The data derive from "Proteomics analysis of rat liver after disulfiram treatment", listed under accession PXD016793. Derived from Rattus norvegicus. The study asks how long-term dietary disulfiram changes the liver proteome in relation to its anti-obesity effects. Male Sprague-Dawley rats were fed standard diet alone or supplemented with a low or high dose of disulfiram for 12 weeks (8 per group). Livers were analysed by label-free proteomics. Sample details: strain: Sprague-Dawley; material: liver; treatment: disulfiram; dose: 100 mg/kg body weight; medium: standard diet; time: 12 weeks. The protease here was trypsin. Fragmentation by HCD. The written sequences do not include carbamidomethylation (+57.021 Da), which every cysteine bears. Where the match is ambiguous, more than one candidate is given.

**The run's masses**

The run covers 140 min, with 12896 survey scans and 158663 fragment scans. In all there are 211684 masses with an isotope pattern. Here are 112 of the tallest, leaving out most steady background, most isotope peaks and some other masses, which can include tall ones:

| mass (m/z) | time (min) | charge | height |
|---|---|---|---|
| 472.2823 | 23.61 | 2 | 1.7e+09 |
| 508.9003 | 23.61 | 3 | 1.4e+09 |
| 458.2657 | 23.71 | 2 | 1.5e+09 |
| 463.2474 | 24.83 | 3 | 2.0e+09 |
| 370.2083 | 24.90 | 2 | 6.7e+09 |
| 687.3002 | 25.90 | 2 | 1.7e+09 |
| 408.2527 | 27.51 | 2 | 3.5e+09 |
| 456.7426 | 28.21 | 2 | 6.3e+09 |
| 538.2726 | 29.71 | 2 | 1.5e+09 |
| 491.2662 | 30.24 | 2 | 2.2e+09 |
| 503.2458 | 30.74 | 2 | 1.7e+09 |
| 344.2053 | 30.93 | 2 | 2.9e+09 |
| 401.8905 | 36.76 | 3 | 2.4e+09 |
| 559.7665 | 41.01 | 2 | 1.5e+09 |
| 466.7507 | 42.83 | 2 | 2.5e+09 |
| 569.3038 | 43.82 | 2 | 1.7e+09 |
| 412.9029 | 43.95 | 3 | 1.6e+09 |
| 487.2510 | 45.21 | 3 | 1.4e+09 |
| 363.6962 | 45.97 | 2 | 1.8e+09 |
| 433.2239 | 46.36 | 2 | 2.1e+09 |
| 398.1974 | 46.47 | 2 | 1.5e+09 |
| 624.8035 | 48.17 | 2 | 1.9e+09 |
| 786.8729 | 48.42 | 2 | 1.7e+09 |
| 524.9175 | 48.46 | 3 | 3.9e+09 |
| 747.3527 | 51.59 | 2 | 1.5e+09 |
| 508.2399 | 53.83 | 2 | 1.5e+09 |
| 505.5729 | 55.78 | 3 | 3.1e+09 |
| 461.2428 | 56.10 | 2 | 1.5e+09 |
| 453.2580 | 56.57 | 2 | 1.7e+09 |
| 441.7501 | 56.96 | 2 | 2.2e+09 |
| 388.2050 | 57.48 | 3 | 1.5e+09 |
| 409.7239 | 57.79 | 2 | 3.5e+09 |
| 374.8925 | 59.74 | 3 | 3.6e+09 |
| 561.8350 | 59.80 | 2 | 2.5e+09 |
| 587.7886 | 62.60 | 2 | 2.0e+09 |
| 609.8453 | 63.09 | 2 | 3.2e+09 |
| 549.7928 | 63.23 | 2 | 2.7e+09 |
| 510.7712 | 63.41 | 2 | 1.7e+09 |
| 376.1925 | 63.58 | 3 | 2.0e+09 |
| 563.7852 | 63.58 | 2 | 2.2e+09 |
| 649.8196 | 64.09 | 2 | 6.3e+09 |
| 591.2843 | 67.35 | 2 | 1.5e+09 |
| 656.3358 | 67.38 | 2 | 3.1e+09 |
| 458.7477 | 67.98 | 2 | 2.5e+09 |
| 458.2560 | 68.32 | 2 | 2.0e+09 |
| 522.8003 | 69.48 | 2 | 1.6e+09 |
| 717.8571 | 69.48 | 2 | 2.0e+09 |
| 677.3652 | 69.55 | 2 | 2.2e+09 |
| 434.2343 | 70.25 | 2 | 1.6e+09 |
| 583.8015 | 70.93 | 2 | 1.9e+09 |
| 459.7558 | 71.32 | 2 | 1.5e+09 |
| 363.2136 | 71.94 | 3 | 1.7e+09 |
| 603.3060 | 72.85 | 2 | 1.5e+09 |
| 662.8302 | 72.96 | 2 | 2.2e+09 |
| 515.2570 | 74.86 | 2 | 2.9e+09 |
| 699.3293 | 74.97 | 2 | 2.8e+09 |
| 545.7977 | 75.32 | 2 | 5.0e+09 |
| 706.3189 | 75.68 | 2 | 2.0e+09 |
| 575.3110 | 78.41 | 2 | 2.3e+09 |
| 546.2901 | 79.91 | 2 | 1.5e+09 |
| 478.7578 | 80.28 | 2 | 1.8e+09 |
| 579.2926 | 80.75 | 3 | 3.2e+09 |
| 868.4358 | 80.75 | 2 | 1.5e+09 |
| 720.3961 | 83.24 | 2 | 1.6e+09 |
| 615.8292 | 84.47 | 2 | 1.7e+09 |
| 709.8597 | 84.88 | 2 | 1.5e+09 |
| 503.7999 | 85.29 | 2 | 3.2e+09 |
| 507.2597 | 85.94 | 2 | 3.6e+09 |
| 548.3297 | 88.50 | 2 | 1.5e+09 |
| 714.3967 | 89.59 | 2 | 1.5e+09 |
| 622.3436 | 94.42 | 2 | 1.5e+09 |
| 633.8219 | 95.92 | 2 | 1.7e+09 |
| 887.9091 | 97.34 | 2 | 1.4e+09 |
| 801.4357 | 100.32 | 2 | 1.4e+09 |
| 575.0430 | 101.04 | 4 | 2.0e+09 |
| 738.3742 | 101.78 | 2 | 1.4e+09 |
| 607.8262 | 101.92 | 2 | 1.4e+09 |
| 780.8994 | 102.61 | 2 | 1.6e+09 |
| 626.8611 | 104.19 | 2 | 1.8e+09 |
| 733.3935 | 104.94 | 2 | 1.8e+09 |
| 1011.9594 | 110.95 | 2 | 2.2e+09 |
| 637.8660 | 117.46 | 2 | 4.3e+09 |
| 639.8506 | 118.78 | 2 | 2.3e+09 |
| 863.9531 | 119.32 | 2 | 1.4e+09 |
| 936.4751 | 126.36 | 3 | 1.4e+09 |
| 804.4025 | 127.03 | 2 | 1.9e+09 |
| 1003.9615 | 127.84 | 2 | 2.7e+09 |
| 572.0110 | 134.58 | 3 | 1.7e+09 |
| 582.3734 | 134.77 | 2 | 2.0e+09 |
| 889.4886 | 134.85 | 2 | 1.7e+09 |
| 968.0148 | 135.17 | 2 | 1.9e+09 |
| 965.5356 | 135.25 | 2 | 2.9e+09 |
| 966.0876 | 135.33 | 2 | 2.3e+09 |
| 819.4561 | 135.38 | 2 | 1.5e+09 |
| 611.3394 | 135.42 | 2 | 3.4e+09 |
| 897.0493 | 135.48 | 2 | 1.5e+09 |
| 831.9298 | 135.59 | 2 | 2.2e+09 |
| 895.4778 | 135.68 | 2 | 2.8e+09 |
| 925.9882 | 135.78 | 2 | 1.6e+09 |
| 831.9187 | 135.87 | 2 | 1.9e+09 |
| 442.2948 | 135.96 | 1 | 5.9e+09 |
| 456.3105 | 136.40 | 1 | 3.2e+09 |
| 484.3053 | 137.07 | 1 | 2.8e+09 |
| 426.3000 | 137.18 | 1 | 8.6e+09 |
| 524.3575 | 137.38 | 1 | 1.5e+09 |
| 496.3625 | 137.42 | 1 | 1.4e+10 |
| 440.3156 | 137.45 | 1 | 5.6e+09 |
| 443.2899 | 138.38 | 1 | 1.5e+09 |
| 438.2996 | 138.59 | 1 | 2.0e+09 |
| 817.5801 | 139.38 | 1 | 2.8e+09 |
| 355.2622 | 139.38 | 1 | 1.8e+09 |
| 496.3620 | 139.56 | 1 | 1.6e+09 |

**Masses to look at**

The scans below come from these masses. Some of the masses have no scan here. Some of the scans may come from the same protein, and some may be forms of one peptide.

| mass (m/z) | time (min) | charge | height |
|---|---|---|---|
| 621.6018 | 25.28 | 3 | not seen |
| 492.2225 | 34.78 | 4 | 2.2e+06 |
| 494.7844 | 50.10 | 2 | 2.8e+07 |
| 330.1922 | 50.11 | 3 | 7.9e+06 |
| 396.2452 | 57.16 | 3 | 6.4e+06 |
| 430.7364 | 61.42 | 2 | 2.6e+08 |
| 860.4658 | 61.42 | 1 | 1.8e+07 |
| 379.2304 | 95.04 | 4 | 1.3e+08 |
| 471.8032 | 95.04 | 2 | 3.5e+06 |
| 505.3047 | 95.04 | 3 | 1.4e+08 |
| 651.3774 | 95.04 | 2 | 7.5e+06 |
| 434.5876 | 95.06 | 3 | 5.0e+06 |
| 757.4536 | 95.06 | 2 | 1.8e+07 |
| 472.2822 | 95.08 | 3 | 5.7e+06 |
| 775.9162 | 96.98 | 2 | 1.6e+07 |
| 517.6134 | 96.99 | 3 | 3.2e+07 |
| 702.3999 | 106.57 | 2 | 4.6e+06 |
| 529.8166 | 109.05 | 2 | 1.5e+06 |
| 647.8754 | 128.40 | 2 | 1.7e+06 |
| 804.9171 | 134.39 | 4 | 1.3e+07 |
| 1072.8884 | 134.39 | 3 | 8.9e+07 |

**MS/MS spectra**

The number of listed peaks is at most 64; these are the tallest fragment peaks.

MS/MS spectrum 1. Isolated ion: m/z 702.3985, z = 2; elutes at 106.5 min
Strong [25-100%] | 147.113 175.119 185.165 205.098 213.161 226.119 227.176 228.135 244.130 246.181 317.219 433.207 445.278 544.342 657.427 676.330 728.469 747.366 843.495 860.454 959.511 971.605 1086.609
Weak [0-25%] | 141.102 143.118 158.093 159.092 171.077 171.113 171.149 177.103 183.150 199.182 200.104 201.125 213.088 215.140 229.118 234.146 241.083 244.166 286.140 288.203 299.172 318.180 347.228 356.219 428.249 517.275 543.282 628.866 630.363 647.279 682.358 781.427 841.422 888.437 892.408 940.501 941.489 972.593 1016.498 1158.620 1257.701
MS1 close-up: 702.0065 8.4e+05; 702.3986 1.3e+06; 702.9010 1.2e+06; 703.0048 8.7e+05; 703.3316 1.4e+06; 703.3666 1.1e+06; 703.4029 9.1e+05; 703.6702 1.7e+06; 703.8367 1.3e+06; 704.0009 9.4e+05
First choice: FGIDKDAIVQAVK
Match probability: 99%
Also possible: none in contention
Source protein: Transketolase (Tkt, P50137)
Annotated peaks: 147.11 y1, 246.18 y2, 317.22 y3, 445.28 y4, 544.34 y5, 657.43 y6, 728.47 y7, 843.50 y8, 971.61 y9, 1086.61 y10, 628.87 y12²⁺, 205.10 b2, 318.18 b3, 433.21 b4, 676.33 b6, 747.37 b7, 860.45 b8, 959.51 b9, 1158.62 b11, 1257.70 b12, 428.25 y4-NH3, 356.22 y7-NH3²⁺, 177.10 a2, 143.12 internal GI-CO, 171.11 internal GI, 185.17 internal IV-CO, 200.10 internal QA, 201.13 internal ID-CO, 213.16 internal IV, 228.14 internal VQ, 229.12 internal ID, 244.13 internal DK, 286.14 internal GID, 299.17 internal VQA

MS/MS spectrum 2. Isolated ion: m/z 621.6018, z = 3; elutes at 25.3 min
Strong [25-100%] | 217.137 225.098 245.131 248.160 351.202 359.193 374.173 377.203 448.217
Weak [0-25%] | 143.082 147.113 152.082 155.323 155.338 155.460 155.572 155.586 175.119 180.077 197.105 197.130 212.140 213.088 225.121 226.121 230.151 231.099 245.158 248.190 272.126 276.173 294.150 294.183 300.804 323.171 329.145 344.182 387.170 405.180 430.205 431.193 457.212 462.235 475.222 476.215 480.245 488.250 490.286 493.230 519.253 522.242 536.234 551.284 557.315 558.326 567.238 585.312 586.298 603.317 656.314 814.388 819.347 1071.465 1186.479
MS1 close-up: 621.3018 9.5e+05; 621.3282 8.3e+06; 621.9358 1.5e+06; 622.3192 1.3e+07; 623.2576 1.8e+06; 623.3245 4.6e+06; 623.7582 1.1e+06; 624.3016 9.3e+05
First choice: HSPPQEDPCSAHGSAER isolated at M+1
Match probability: 90%
Also possible: none in contention
Source protein: Sphingomyelin phosphodiesterase 2 (Smpd2, Q9ET64)
Annotated peaks: 175.12 y1, 462.24 y4, 519.25 y5, 656.31 y6, 814.39 y8, 1071.47 y10, 536.23 y10²⁺, 1186.48 y11, 819.35 y15²⁺, 225.10 b2, 387.17 b7-H2O²⁺, 197.11 a2

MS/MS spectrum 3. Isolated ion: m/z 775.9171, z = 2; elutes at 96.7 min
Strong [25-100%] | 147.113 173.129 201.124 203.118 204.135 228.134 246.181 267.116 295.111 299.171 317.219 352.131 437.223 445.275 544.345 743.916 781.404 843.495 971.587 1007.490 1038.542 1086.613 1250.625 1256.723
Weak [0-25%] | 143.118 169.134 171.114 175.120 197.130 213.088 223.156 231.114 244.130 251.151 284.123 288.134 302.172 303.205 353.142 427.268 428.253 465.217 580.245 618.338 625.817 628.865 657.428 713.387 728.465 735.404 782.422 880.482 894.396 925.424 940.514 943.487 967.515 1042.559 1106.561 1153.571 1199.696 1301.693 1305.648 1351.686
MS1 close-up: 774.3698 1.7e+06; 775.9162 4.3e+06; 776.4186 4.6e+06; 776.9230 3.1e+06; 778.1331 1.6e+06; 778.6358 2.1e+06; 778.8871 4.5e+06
Relative to scan 1, the neutral mass is about 147.04 Da heavier. Recurring here: scan 1's y4, y5, y6, y7, y8, y9, y10 and y12²⁺. Moved by the same mass: scan 1's b2 to 352.13 (b3 here), b3 to 465.22 (b4 here), b4 to 580.25 (b5 here), b7 to 894.40 (b8 here), b8 to 1007.49 (b9 here).
First choice: M[Oxidation]FGIDKDAIVQAVK
Match probability: 99%
Also possible: none in contention
Source protein: Transketolase (Tkt, P50137)
Annotated peaks: 147.11 y1, 246.18 y2, 317.22 y3, 445.28 y4, 544.35 y5, 657.43 y6, 728.47 y7, 843.50 y8, 971.59 y9, 1086.61 y10, 1199.70 y11, 1256.72 y12, 628.87 y12²⁺, 295.11 b2, 352.13 b3, 465.22 b4, 580.25 b5, 894.40 b8, 1007.49 b9, 1106.56 b10, 1305.65 b12, 427.27 y4-H2O, 428.25 y4-NH3, 231.11 b2-CH4SO, 288.13 b3-CH4SO, 943.49 b9-CH4SO, 1042.56 b10-CH4SO, 267.12 a2, 437.22 a4, 743.92 prec-CH4SO²⁺, 143.12 internal GI-CO, 171.11 internal GI, 228.13 internal VQ, 244.13 internal DK, 299.17 internal VQA
Probable co-eluting peptide: TVTPDASVYSDIVGK (2+, m/z 776.40): 201.12 b2, 204.14 y2, 302.17 b3, 303.21 y3, 781.40 y7, 880.48 y8, 967.52 y9, 1038.54 y10, 1153.57 y11, 1250.63 y12

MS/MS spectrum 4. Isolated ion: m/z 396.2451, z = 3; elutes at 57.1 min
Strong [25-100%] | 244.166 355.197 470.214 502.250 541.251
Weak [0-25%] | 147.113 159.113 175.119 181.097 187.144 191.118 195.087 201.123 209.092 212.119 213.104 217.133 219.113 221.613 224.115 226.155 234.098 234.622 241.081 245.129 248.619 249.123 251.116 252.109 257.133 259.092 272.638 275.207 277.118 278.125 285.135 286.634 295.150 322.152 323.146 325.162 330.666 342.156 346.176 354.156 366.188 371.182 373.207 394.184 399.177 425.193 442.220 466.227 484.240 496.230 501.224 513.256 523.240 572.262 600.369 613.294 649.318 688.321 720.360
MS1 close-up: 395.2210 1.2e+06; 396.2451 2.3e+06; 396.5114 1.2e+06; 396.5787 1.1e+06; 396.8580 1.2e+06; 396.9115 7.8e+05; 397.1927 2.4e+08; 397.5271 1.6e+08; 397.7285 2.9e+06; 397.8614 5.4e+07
First choice: PFTIKPLDKK
Match probability: 40%
Also possible: none in contention
Source protein: Transketolase (Tkt, P50137), if the peptide is right
Annotated peaks: 147.11 y1, 275.21 y2, 600.37 y5, 245.13 b2, 346.18 b3, 373.21 y3-NH3, 217.13 a2

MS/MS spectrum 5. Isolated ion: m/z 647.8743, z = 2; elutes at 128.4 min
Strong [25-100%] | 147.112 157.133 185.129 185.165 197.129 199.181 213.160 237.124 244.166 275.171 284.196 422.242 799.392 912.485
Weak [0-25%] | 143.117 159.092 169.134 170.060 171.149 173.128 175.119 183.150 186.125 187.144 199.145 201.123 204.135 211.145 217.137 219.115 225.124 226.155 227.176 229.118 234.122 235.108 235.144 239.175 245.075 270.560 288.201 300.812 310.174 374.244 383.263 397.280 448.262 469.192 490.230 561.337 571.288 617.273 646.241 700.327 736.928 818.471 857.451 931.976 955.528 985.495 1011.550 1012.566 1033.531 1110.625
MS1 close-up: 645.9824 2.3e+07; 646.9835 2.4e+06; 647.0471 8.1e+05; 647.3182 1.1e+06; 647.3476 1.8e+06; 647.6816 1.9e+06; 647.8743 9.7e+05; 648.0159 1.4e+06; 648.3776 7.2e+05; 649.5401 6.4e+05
First choice: ALVVLVENFYK
Match probability: 99%
Also possible: none in contention
Source protein: Protein S100-A16 (S100a16, A6J6N9)
Annotated peaks: 147.11 y1, 310.17 y2, 571.29 y4, 700.33 y5, 799.39 y6, 912.49 y7, 1011.55 y8, 1110.63 y9, 185.13 b2, 284.20 b3, 383.26 b4, 157.13 a2, 490.23 internal VENF

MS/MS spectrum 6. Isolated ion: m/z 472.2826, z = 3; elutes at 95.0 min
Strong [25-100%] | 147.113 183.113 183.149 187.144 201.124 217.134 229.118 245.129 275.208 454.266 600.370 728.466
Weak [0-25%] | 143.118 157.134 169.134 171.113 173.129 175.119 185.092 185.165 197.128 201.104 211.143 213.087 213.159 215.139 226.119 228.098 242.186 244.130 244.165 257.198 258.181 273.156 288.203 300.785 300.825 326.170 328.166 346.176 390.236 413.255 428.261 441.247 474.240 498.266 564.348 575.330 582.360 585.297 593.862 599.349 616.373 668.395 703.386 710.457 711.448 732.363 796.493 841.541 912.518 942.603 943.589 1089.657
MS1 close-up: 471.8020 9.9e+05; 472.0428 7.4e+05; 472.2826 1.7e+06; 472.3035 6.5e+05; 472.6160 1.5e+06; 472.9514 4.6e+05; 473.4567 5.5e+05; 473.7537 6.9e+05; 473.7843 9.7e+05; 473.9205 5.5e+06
First choice: LDPFTIKPLDKK
Match probability: 99%
Also possible: none in contention
Source protein: Transketolase (Tkt, P50137)
Annotated peaks: 147.11 y1, 275.21 y2, 390.24 y3, 600.37 y5, 728.47 y6, 942.60 y8, 1089.66 y9, 593.86 y10²⁺, 229.12 b2, 326.17 b3, 912.52 b8, 257.20 y2-H2O, 258.18 y2-NH3, 582.36 y5-H2O, 710.46 y6-H2O, 201.12 a2, 183.15 internal PL-CO, 185.09 internal DP-CO, 187.14 internal TI-CO, 197.13 internal TI-H2O, 211.14 internal PL, 213.09 internal DP, 215.14 internal TI, 217.13 internal PF-CO, 242.19 internal IK, 244.13 internal DK, 245.13 internal PF, 328.17 internal PFT-H2O, 346.18 internal PFT, 454.27 internal KPLD

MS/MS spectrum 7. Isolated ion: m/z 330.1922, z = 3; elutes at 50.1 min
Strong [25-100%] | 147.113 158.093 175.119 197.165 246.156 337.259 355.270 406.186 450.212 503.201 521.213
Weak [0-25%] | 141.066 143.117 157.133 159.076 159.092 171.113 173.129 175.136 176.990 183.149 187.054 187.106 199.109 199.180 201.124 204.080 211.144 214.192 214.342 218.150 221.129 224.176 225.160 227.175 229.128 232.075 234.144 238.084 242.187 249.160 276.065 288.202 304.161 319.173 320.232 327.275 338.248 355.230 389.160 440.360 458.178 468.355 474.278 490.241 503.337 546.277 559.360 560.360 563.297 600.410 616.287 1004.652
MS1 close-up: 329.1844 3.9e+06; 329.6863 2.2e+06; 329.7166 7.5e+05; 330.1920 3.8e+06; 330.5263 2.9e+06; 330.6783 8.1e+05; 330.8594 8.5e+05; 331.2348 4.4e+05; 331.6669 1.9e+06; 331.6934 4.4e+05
First choice: KLILDCAR
Match probability: 99%
Also possible: none in contention
Source protein: Transketolase (Tkt, P50137)
Annotated peaks: 175.12 y1, 246.16 y2, 406.19 y3, 521.21 y4, 242.19 b2, 355.27 b3, 468.36 b4, 158.09 y1-NH3, 229.13 y2-NH3, 389.16 y3-NH3, 503.20 y4-H2O, 616.29 y5-H2O, 224.18 b2-H2O, 225.16 b2-NH3, 337.26 b3-H2O, 214.19 a2, 327.28 a3, 440.36 a4, 199.18 internal LI-CO, 204.08 internal CA-CO, 227.18 internal LI, 232.08 internal CA, 276.07 internal DC

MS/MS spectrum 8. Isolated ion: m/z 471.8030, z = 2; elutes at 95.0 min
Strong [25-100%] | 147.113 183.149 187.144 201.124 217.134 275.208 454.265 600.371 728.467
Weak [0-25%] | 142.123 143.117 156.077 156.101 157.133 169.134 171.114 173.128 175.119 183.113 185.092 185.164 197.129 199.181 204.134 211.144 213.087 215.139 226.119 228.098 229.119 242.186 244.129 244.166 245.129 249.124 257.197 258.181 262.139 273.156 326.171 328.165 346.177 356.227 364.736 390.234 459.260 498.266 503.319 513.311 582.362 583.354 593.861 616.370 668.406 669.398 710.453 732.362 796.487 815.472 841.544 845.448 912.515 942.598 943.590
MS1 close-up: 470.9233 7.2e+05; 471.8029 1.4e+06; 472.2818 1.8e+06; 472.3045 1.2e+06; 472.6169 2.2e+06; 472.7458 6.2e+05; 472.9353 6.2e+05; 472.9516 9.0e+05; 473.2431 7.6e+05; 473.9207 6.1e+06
Compared with scan 6, this peptide measures about 472.23 Da lighter. The two peak together, so the shorter may have broken off the longer in the ion source. The peaks in common include that scan's y1, y2, y3, y5 and y6.
First choice: TIKPLDKK
Match probability: 99%
Also possible: none in contention
Source protein: Transketolase (Tkt, P50137) (or a close relative)
Annotated peaks: 147.11 y1, 275.21 y2, 390.23 y3, 503.32 y4, 600.37 y5, 728.47 y6, 364.74 y6²⁺, 841.54 y7, 215.14 b2, 796.49 b7, 257.20 y2-H2O, 258.18 y2-NH3, 582.36 y5-H2O, 710.45 y6-H2O, 356.23 y6-NH3²⁺, 197.13 b2-H2O, 187.14 a2, 942.60 prec, 183.15 internal PL-CO, 201.12 internal LD-CO, 211.14 internal PL, 229.12 internal LD, 242.19 internal IK, 244.13 internal DK, 326.17 internal PLD, 454.27 internal KPLD

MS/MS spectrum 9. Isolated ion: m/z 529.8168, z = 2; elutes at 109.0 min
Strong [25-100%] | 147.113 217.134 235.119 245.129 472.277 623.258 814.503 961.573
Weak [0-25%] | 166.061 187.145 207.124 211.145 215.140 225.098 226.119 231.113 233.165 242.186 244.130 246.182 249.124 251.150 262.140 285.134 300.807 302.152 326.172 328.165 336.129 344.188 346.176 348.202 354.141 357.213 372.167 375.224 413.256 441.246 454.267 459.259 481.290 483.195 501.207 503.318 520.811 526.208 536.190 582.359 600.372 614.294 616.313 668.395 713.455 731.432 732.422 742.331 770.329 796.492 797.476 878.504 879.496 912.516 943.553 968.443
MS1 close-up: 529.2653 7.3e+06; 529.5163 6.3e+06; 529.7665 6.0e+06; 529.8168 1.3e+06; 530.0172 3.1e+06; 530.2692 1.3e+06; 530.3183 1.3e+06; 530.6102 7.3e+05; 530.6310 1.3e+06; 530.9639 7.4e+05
First choice: PFTIKPLDK
Match probability: 99%
Also possible: none in contention
Source protein: Transketolase (Tkt, P50137)
Annotated peaks: 147.11 y1, 262.14 y2, 375.22 y3, 472.28 y4, 600.37 y5, 713.46 y6, 814.50 y7, 961.57 y8, 481.29 y8²⁺, 245.13 b2, 346.18 b3, 459.26 b4, 912.52 b8, 244.13 y2-H2O, 357.21 y3-H2O, 454.27 y4-H2O, 582.36 y5-H2O, 796.49 y7-H2O, 797.48 y7-NH3, 943.55 y8-H2O, 328.17 b3-H2O, 441.25 b4-H2O, 217.13 a2, 520.81 prec-H2O²⁺, 187.15 internal TI-CO, 211.15 internal PL, 215.14 internal TI, 231.11 internal FT-H2O, 242.19 internal IK, 249.12 internal FT, 326.17 internal PLD

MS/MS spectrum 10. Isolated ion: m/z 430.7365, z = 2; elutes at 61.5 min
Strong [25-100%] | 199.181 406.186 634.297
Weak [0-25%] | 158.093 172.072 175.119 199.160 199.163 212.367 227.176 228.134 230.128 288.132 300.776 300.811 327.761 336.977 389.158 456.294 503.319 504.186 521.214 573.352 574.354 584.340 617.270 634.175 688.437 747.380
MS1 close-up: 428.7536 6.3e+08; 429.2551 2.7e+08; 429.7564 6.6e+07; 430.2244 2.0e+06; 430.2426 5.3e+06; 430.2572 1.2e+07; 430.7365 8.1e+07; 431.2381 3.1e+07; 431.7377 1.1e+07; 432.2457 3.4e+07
Against scan 7, the neutral mass is about 128.10 Da lighter. Recurring here: that scan's y1, y3 and y4. Moved by the same mass: scan 7's b3 to 227.18 (b2 here).
First choice: LILDCAR
Match probability: 98%
Also possible: none in contention
Source protein: Transketolase (Tkt, P50137)
Annotated peaks: 175.12 y1, 406.19 y3, 521.21 y4, 634.30 y5, 747.38 y6, 227.18 b2, 158.09 y1-NH3, 389.16 y3-NH3, 504.19 y4-NH3, 617.27 y5-NH3, 199.18 a2

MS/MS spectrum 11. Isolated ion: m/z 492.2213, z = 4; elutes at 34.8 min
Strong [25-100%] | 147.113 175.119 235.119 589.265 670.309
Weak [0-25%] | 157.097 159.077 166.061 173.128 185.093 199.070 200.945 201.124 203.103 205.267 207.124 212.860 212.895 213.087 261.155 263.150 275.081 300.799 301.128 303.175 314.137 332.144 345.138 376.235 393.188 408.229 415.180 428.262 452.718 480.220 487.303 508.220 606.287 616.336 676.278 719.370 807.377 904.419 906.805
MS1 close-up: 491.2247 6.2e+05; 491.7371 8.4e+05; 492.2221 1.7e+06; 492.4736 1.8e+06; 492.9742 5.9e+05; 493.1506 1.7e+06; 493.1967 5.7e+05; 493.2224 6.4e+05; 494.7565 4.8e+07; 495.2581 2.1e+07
First choice: TTETQDLGSEPHPTHCR
Match probability: 90%
Also possible: none in contention
Source protein: Sphingomyelin phosphodiesterase 2 (Smpd2, Q9ET64)
Annotated peaks: 175.12 y1, 670.31 y5, 807.38 y6, 904.42 y7, 452.72 y7²⁺, 589.27 y10²⁺, 203.10 b2, 332.14 b3, 676.28 b6, 185.09 b2-H2O, 314.14 b3-H2O, 415.18 b4-H2O, 207.12 internal PH-CO, 235.12 internal PH, 345.14 internal TQD

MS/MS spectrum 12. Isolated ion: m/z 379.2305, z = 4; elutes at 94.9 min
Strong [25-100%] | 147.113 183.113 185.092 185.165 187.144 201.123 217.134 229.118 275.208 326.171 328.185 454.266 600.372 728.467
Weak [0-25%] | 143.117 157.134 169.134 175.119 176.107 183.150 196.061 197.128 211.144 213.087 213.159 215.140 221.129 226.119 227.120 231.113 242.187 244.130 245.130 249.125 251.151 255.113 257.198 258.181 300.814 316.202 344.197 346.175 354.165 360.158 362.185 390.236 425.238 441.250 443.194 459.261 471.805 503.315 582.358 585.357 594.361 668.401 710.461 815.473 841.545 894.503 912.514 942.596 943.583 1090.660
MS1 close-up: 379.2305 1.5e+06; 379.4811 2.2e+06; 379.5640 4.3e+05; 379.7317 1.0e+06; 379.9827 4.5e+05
Relative to scan 6, this peptide measures about 99.07 Da heavier. The two peak together, so the shorter may have broken off the longer in the ion source. Shared peaks include scan 6's y1, y2, y3, y5, y6 and y8. Moved by the same mass: scan 6's b2 to 328.19 (b3 here), b3 to 425.24 (b4 here).
First choice: VLDPFTIKPLDKK
Match probability: 99%
Also possible: none in contention
Source protein: Transketolase (Tkt, P50137)
Annotated peaks: 147.11 y1, 275.21 y2, 390.24 y3, 503.32 y4, 600.37 y5, 728.47 y6, 841.55 y7, 942.60 y8, 471.81 y8²⁺, 213.16 b2, 328.19 b3, 425.24 b4, 257.20 y2-H2O, 258.18 y2-NH3, 582.36 y5-H2O, 710.46 y6-H2O, 585.36 y10-NH3²⁺, 185.17 a2, 183.15 internal PL-CO, 185.09 internal DP-CO, 187.14 internal TI-CO, 197.13 internal TI-H2O, 201.12 internal LD-CO, 211.14 internal PL, 213.09 internal DP, 215.14 internal TI, 217.13 internal PF-CO, 221.13 internal FT-CO, 229.12 internal LD, 231.11 internal FT-H2O, 242.19 internal IK, 244.13 internal DK, 245.13 internal PF, 249.13 internal FT, 326.17 internal LDP, 346.18 internal PFT, 360.16 internal DPF, 454.27 internal KPLD, 459.26 internal PFTI

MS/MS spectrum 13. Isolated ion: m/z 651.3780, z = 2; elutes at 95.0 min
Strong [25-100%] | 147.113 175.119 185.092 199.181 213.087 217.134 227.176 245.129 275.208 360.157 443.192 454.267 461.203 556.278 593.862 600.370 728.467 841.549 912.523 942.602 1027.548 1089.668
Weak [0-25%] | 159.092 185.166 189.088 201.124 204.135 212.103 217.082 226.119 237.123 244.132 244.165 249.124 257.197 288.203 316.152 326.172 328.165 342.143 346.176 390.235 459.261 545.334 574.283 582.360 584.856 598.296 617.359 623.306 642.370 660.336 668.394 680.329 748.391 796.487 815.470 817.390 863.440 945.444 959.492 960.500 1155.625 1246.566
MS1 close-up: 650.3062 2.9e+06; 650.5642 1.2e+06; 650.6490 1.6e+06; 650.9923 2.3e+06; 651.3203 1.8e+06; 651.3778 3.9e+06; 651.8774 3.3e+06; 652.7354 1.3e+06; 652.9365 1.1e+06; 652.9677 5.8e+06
Against scan 6, the neutral mass is about 113.08 Da lighter. The two peak together, so the shorter may have broken off the longer in the ion source. Recurring here: that scan's y1, y2, y3, y5, y6, y8, y9 and y10²⁺. Moved by the same mass: scan 6's b3 to 213.09 (b2 here).
First choice: DPFTIKPLDKK
Match probability: 99%
Also possible: none in contention
Source protein: Transketolase (Tkt, P50137)
Annotated peaks: 147.11 y1, 275.21 y2, 390.24 y3, 600.37 y5, 728.47 y6, 841.55 y7, 942.60 y8, 1089.67 y9, 545.33 y9²⁺, 593.86 y10²⁺, 213.09 b2, 360.16 b3, 461.20 b4, 574.28 b5, 912.52 b8, 1027.55 b9, 257.20 y2-H2O, 582.36 y5-H2O, 584.86 y10-H2O²⁺, 342.14 b3-H2O, 443.19 b4-H2O, 556.28 b5-H2O, 185.09 a2, 642.37 prec-H2O²⁺, 217.13 internal PF-CO, 245.13 internal PF, 249.12 internal FT, 326.17 internal PLD, 328.17 internal PFT-H2O, 346.18 internal PFT, 454.27 internal KPLD, 459.26 internal PFTI

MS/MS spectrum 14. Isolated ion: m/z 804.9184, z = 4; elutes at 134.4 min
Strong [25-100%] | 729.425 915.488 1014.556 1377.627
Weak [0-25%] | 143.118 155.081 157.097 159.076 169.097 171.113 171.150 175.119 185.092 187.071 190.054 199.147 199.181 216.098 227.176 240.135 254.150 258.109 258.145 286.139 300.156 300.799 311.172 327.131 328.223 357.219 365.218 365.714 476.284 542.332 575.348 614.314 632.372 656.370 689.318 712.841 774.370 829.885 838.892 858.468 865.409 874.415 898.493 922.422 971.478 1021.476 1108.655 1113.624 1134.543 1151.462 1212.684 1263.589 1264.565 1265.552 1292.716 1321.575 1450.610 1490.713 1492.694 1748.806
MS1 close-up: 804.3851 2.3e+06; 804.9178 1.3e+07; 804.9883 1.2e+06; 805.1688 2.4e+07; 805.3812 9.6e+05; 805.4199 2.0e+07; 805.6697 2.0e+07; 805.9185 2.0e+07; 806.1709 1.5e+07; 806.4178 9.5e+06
First choice: ILTVEDHYYEGGIGEAVSAVVVGEPGVTVTR
Match probability: 99%
Also possible: none in contention
Source protein: Transketolase (Tkt, P50137)
Annotated peaks: 175.12 y1, 476.28 y4, 575.35 y5, 632.37 y6, 729.43 y7, 365.22 y7²⁺, 858.47 y8, 915.49 y9, 1014.56 y10, 1113.62 y11, 1212.68 y12, 227.18 b2, 328.22 b3, 971.48 b8, 1134.54 b9, 1263.59 b10, 1377.63 b12, 689.32 b12²⁺, 1490.71 b13, 774.37 b14²⁺, 838.89 b15²⁺, 874.42 b16²⁺, 829.89 b15-H2O²⁺, 865.41 b16-H2O²⁺, 199.18 a2, 143.12 internal GI-CO, 155.08 internal PG, 157.10 internal VG, 159.08 internal SA, 171.11 internal GI, 187.07 internal EG, 240.14 internal AVS-H2O, 254.15 internal PGV, 258.11 internal GEA, 258.15 internal AVS, 286.14 internal VGE, 300.16 internal IGE, 327.13 internal YY

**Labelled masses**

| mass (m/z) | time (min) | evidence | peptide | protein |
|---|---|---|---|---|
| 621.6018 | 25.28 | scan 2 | HSPPQEDPCSAHGSAER isolated at M+1 | Smpd2 |
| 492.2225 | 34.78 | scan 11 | TTETQDLGSEPHPTHCR | Smpd2 |
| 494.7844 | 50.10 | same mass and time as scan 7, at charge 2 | KLILDCAR | Tkt |
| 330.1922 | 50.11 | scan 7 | KLILDCAR | Tkt |
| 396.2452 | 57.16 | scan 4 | PFTIKPLDKK (only a guess) | Tkt, if the peptide is right |
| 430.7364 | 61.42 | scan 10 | LILDCAR | Tkt |
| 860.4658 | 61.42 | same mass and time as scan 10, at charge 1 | LILDCAR | Tkt |
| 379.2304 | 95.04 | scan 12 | VLDPFTIKPLDKK | Tkt |
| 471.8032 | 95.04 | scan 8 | TIKPLDKK | Tkt (or a close relative) |
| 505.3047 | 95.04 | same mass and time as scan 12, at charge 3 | VLDPFTIKPLDKK | Tkt |
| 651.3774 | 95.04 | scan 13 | DPFTIKPLDKK | Tkt |
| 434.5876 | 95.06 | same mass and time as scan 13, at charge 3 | DPFTIKPLDKK | Tkt |
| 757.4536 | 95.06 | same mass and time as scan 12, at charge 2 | VLDPFTIKPLDKK | Tkt |
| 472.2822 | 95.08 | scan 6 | LDPFTIKPLDKK | Tkt |
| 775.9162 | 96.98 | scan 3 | M[Oxidation]FGIDKDAIVQAVK | Tkt |
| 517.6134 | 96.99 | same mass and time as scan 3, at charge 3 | M[Oxidation]FGIDKDAIVQAVK | Tkt |
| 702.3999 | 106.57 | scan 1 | FGIDKDAIVQAVK | Tkt |
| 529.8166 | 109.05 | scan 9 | PFTIKPLDK | Tkt |
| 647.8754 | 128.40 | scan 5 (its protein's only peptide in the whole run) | ALVVLVENFYK | S100a16 (rests on one peptide) |
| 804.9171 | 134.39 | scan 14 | ILTVEDHYYEGGIGEAVSAVVVGEPGVTVTR | Tkt |
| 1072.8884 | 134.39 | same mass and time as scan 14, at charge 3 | ILTVEDHYYEGGIGEAVSAVVVGEPGVTVTR | Tkt |

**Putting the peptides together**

- Scans 1, 3, 6, 7, 8, 9, 10, 12, 13 and 14: 10 peptides of Transketolase (Tkt, P50137). These scans cover residues 531-550, 556-586 and 604-617 of its 623 residues. 1 of the peptides could also come from a close relative. Scan 4 may belong here too.
- Scans 2 and 11: 2 peptides of Sphingomyelin phosphodiesterase 2 (Smpd2, Q9ET64). These scans cover residues 283-299 and 396-412 of its 422 residues.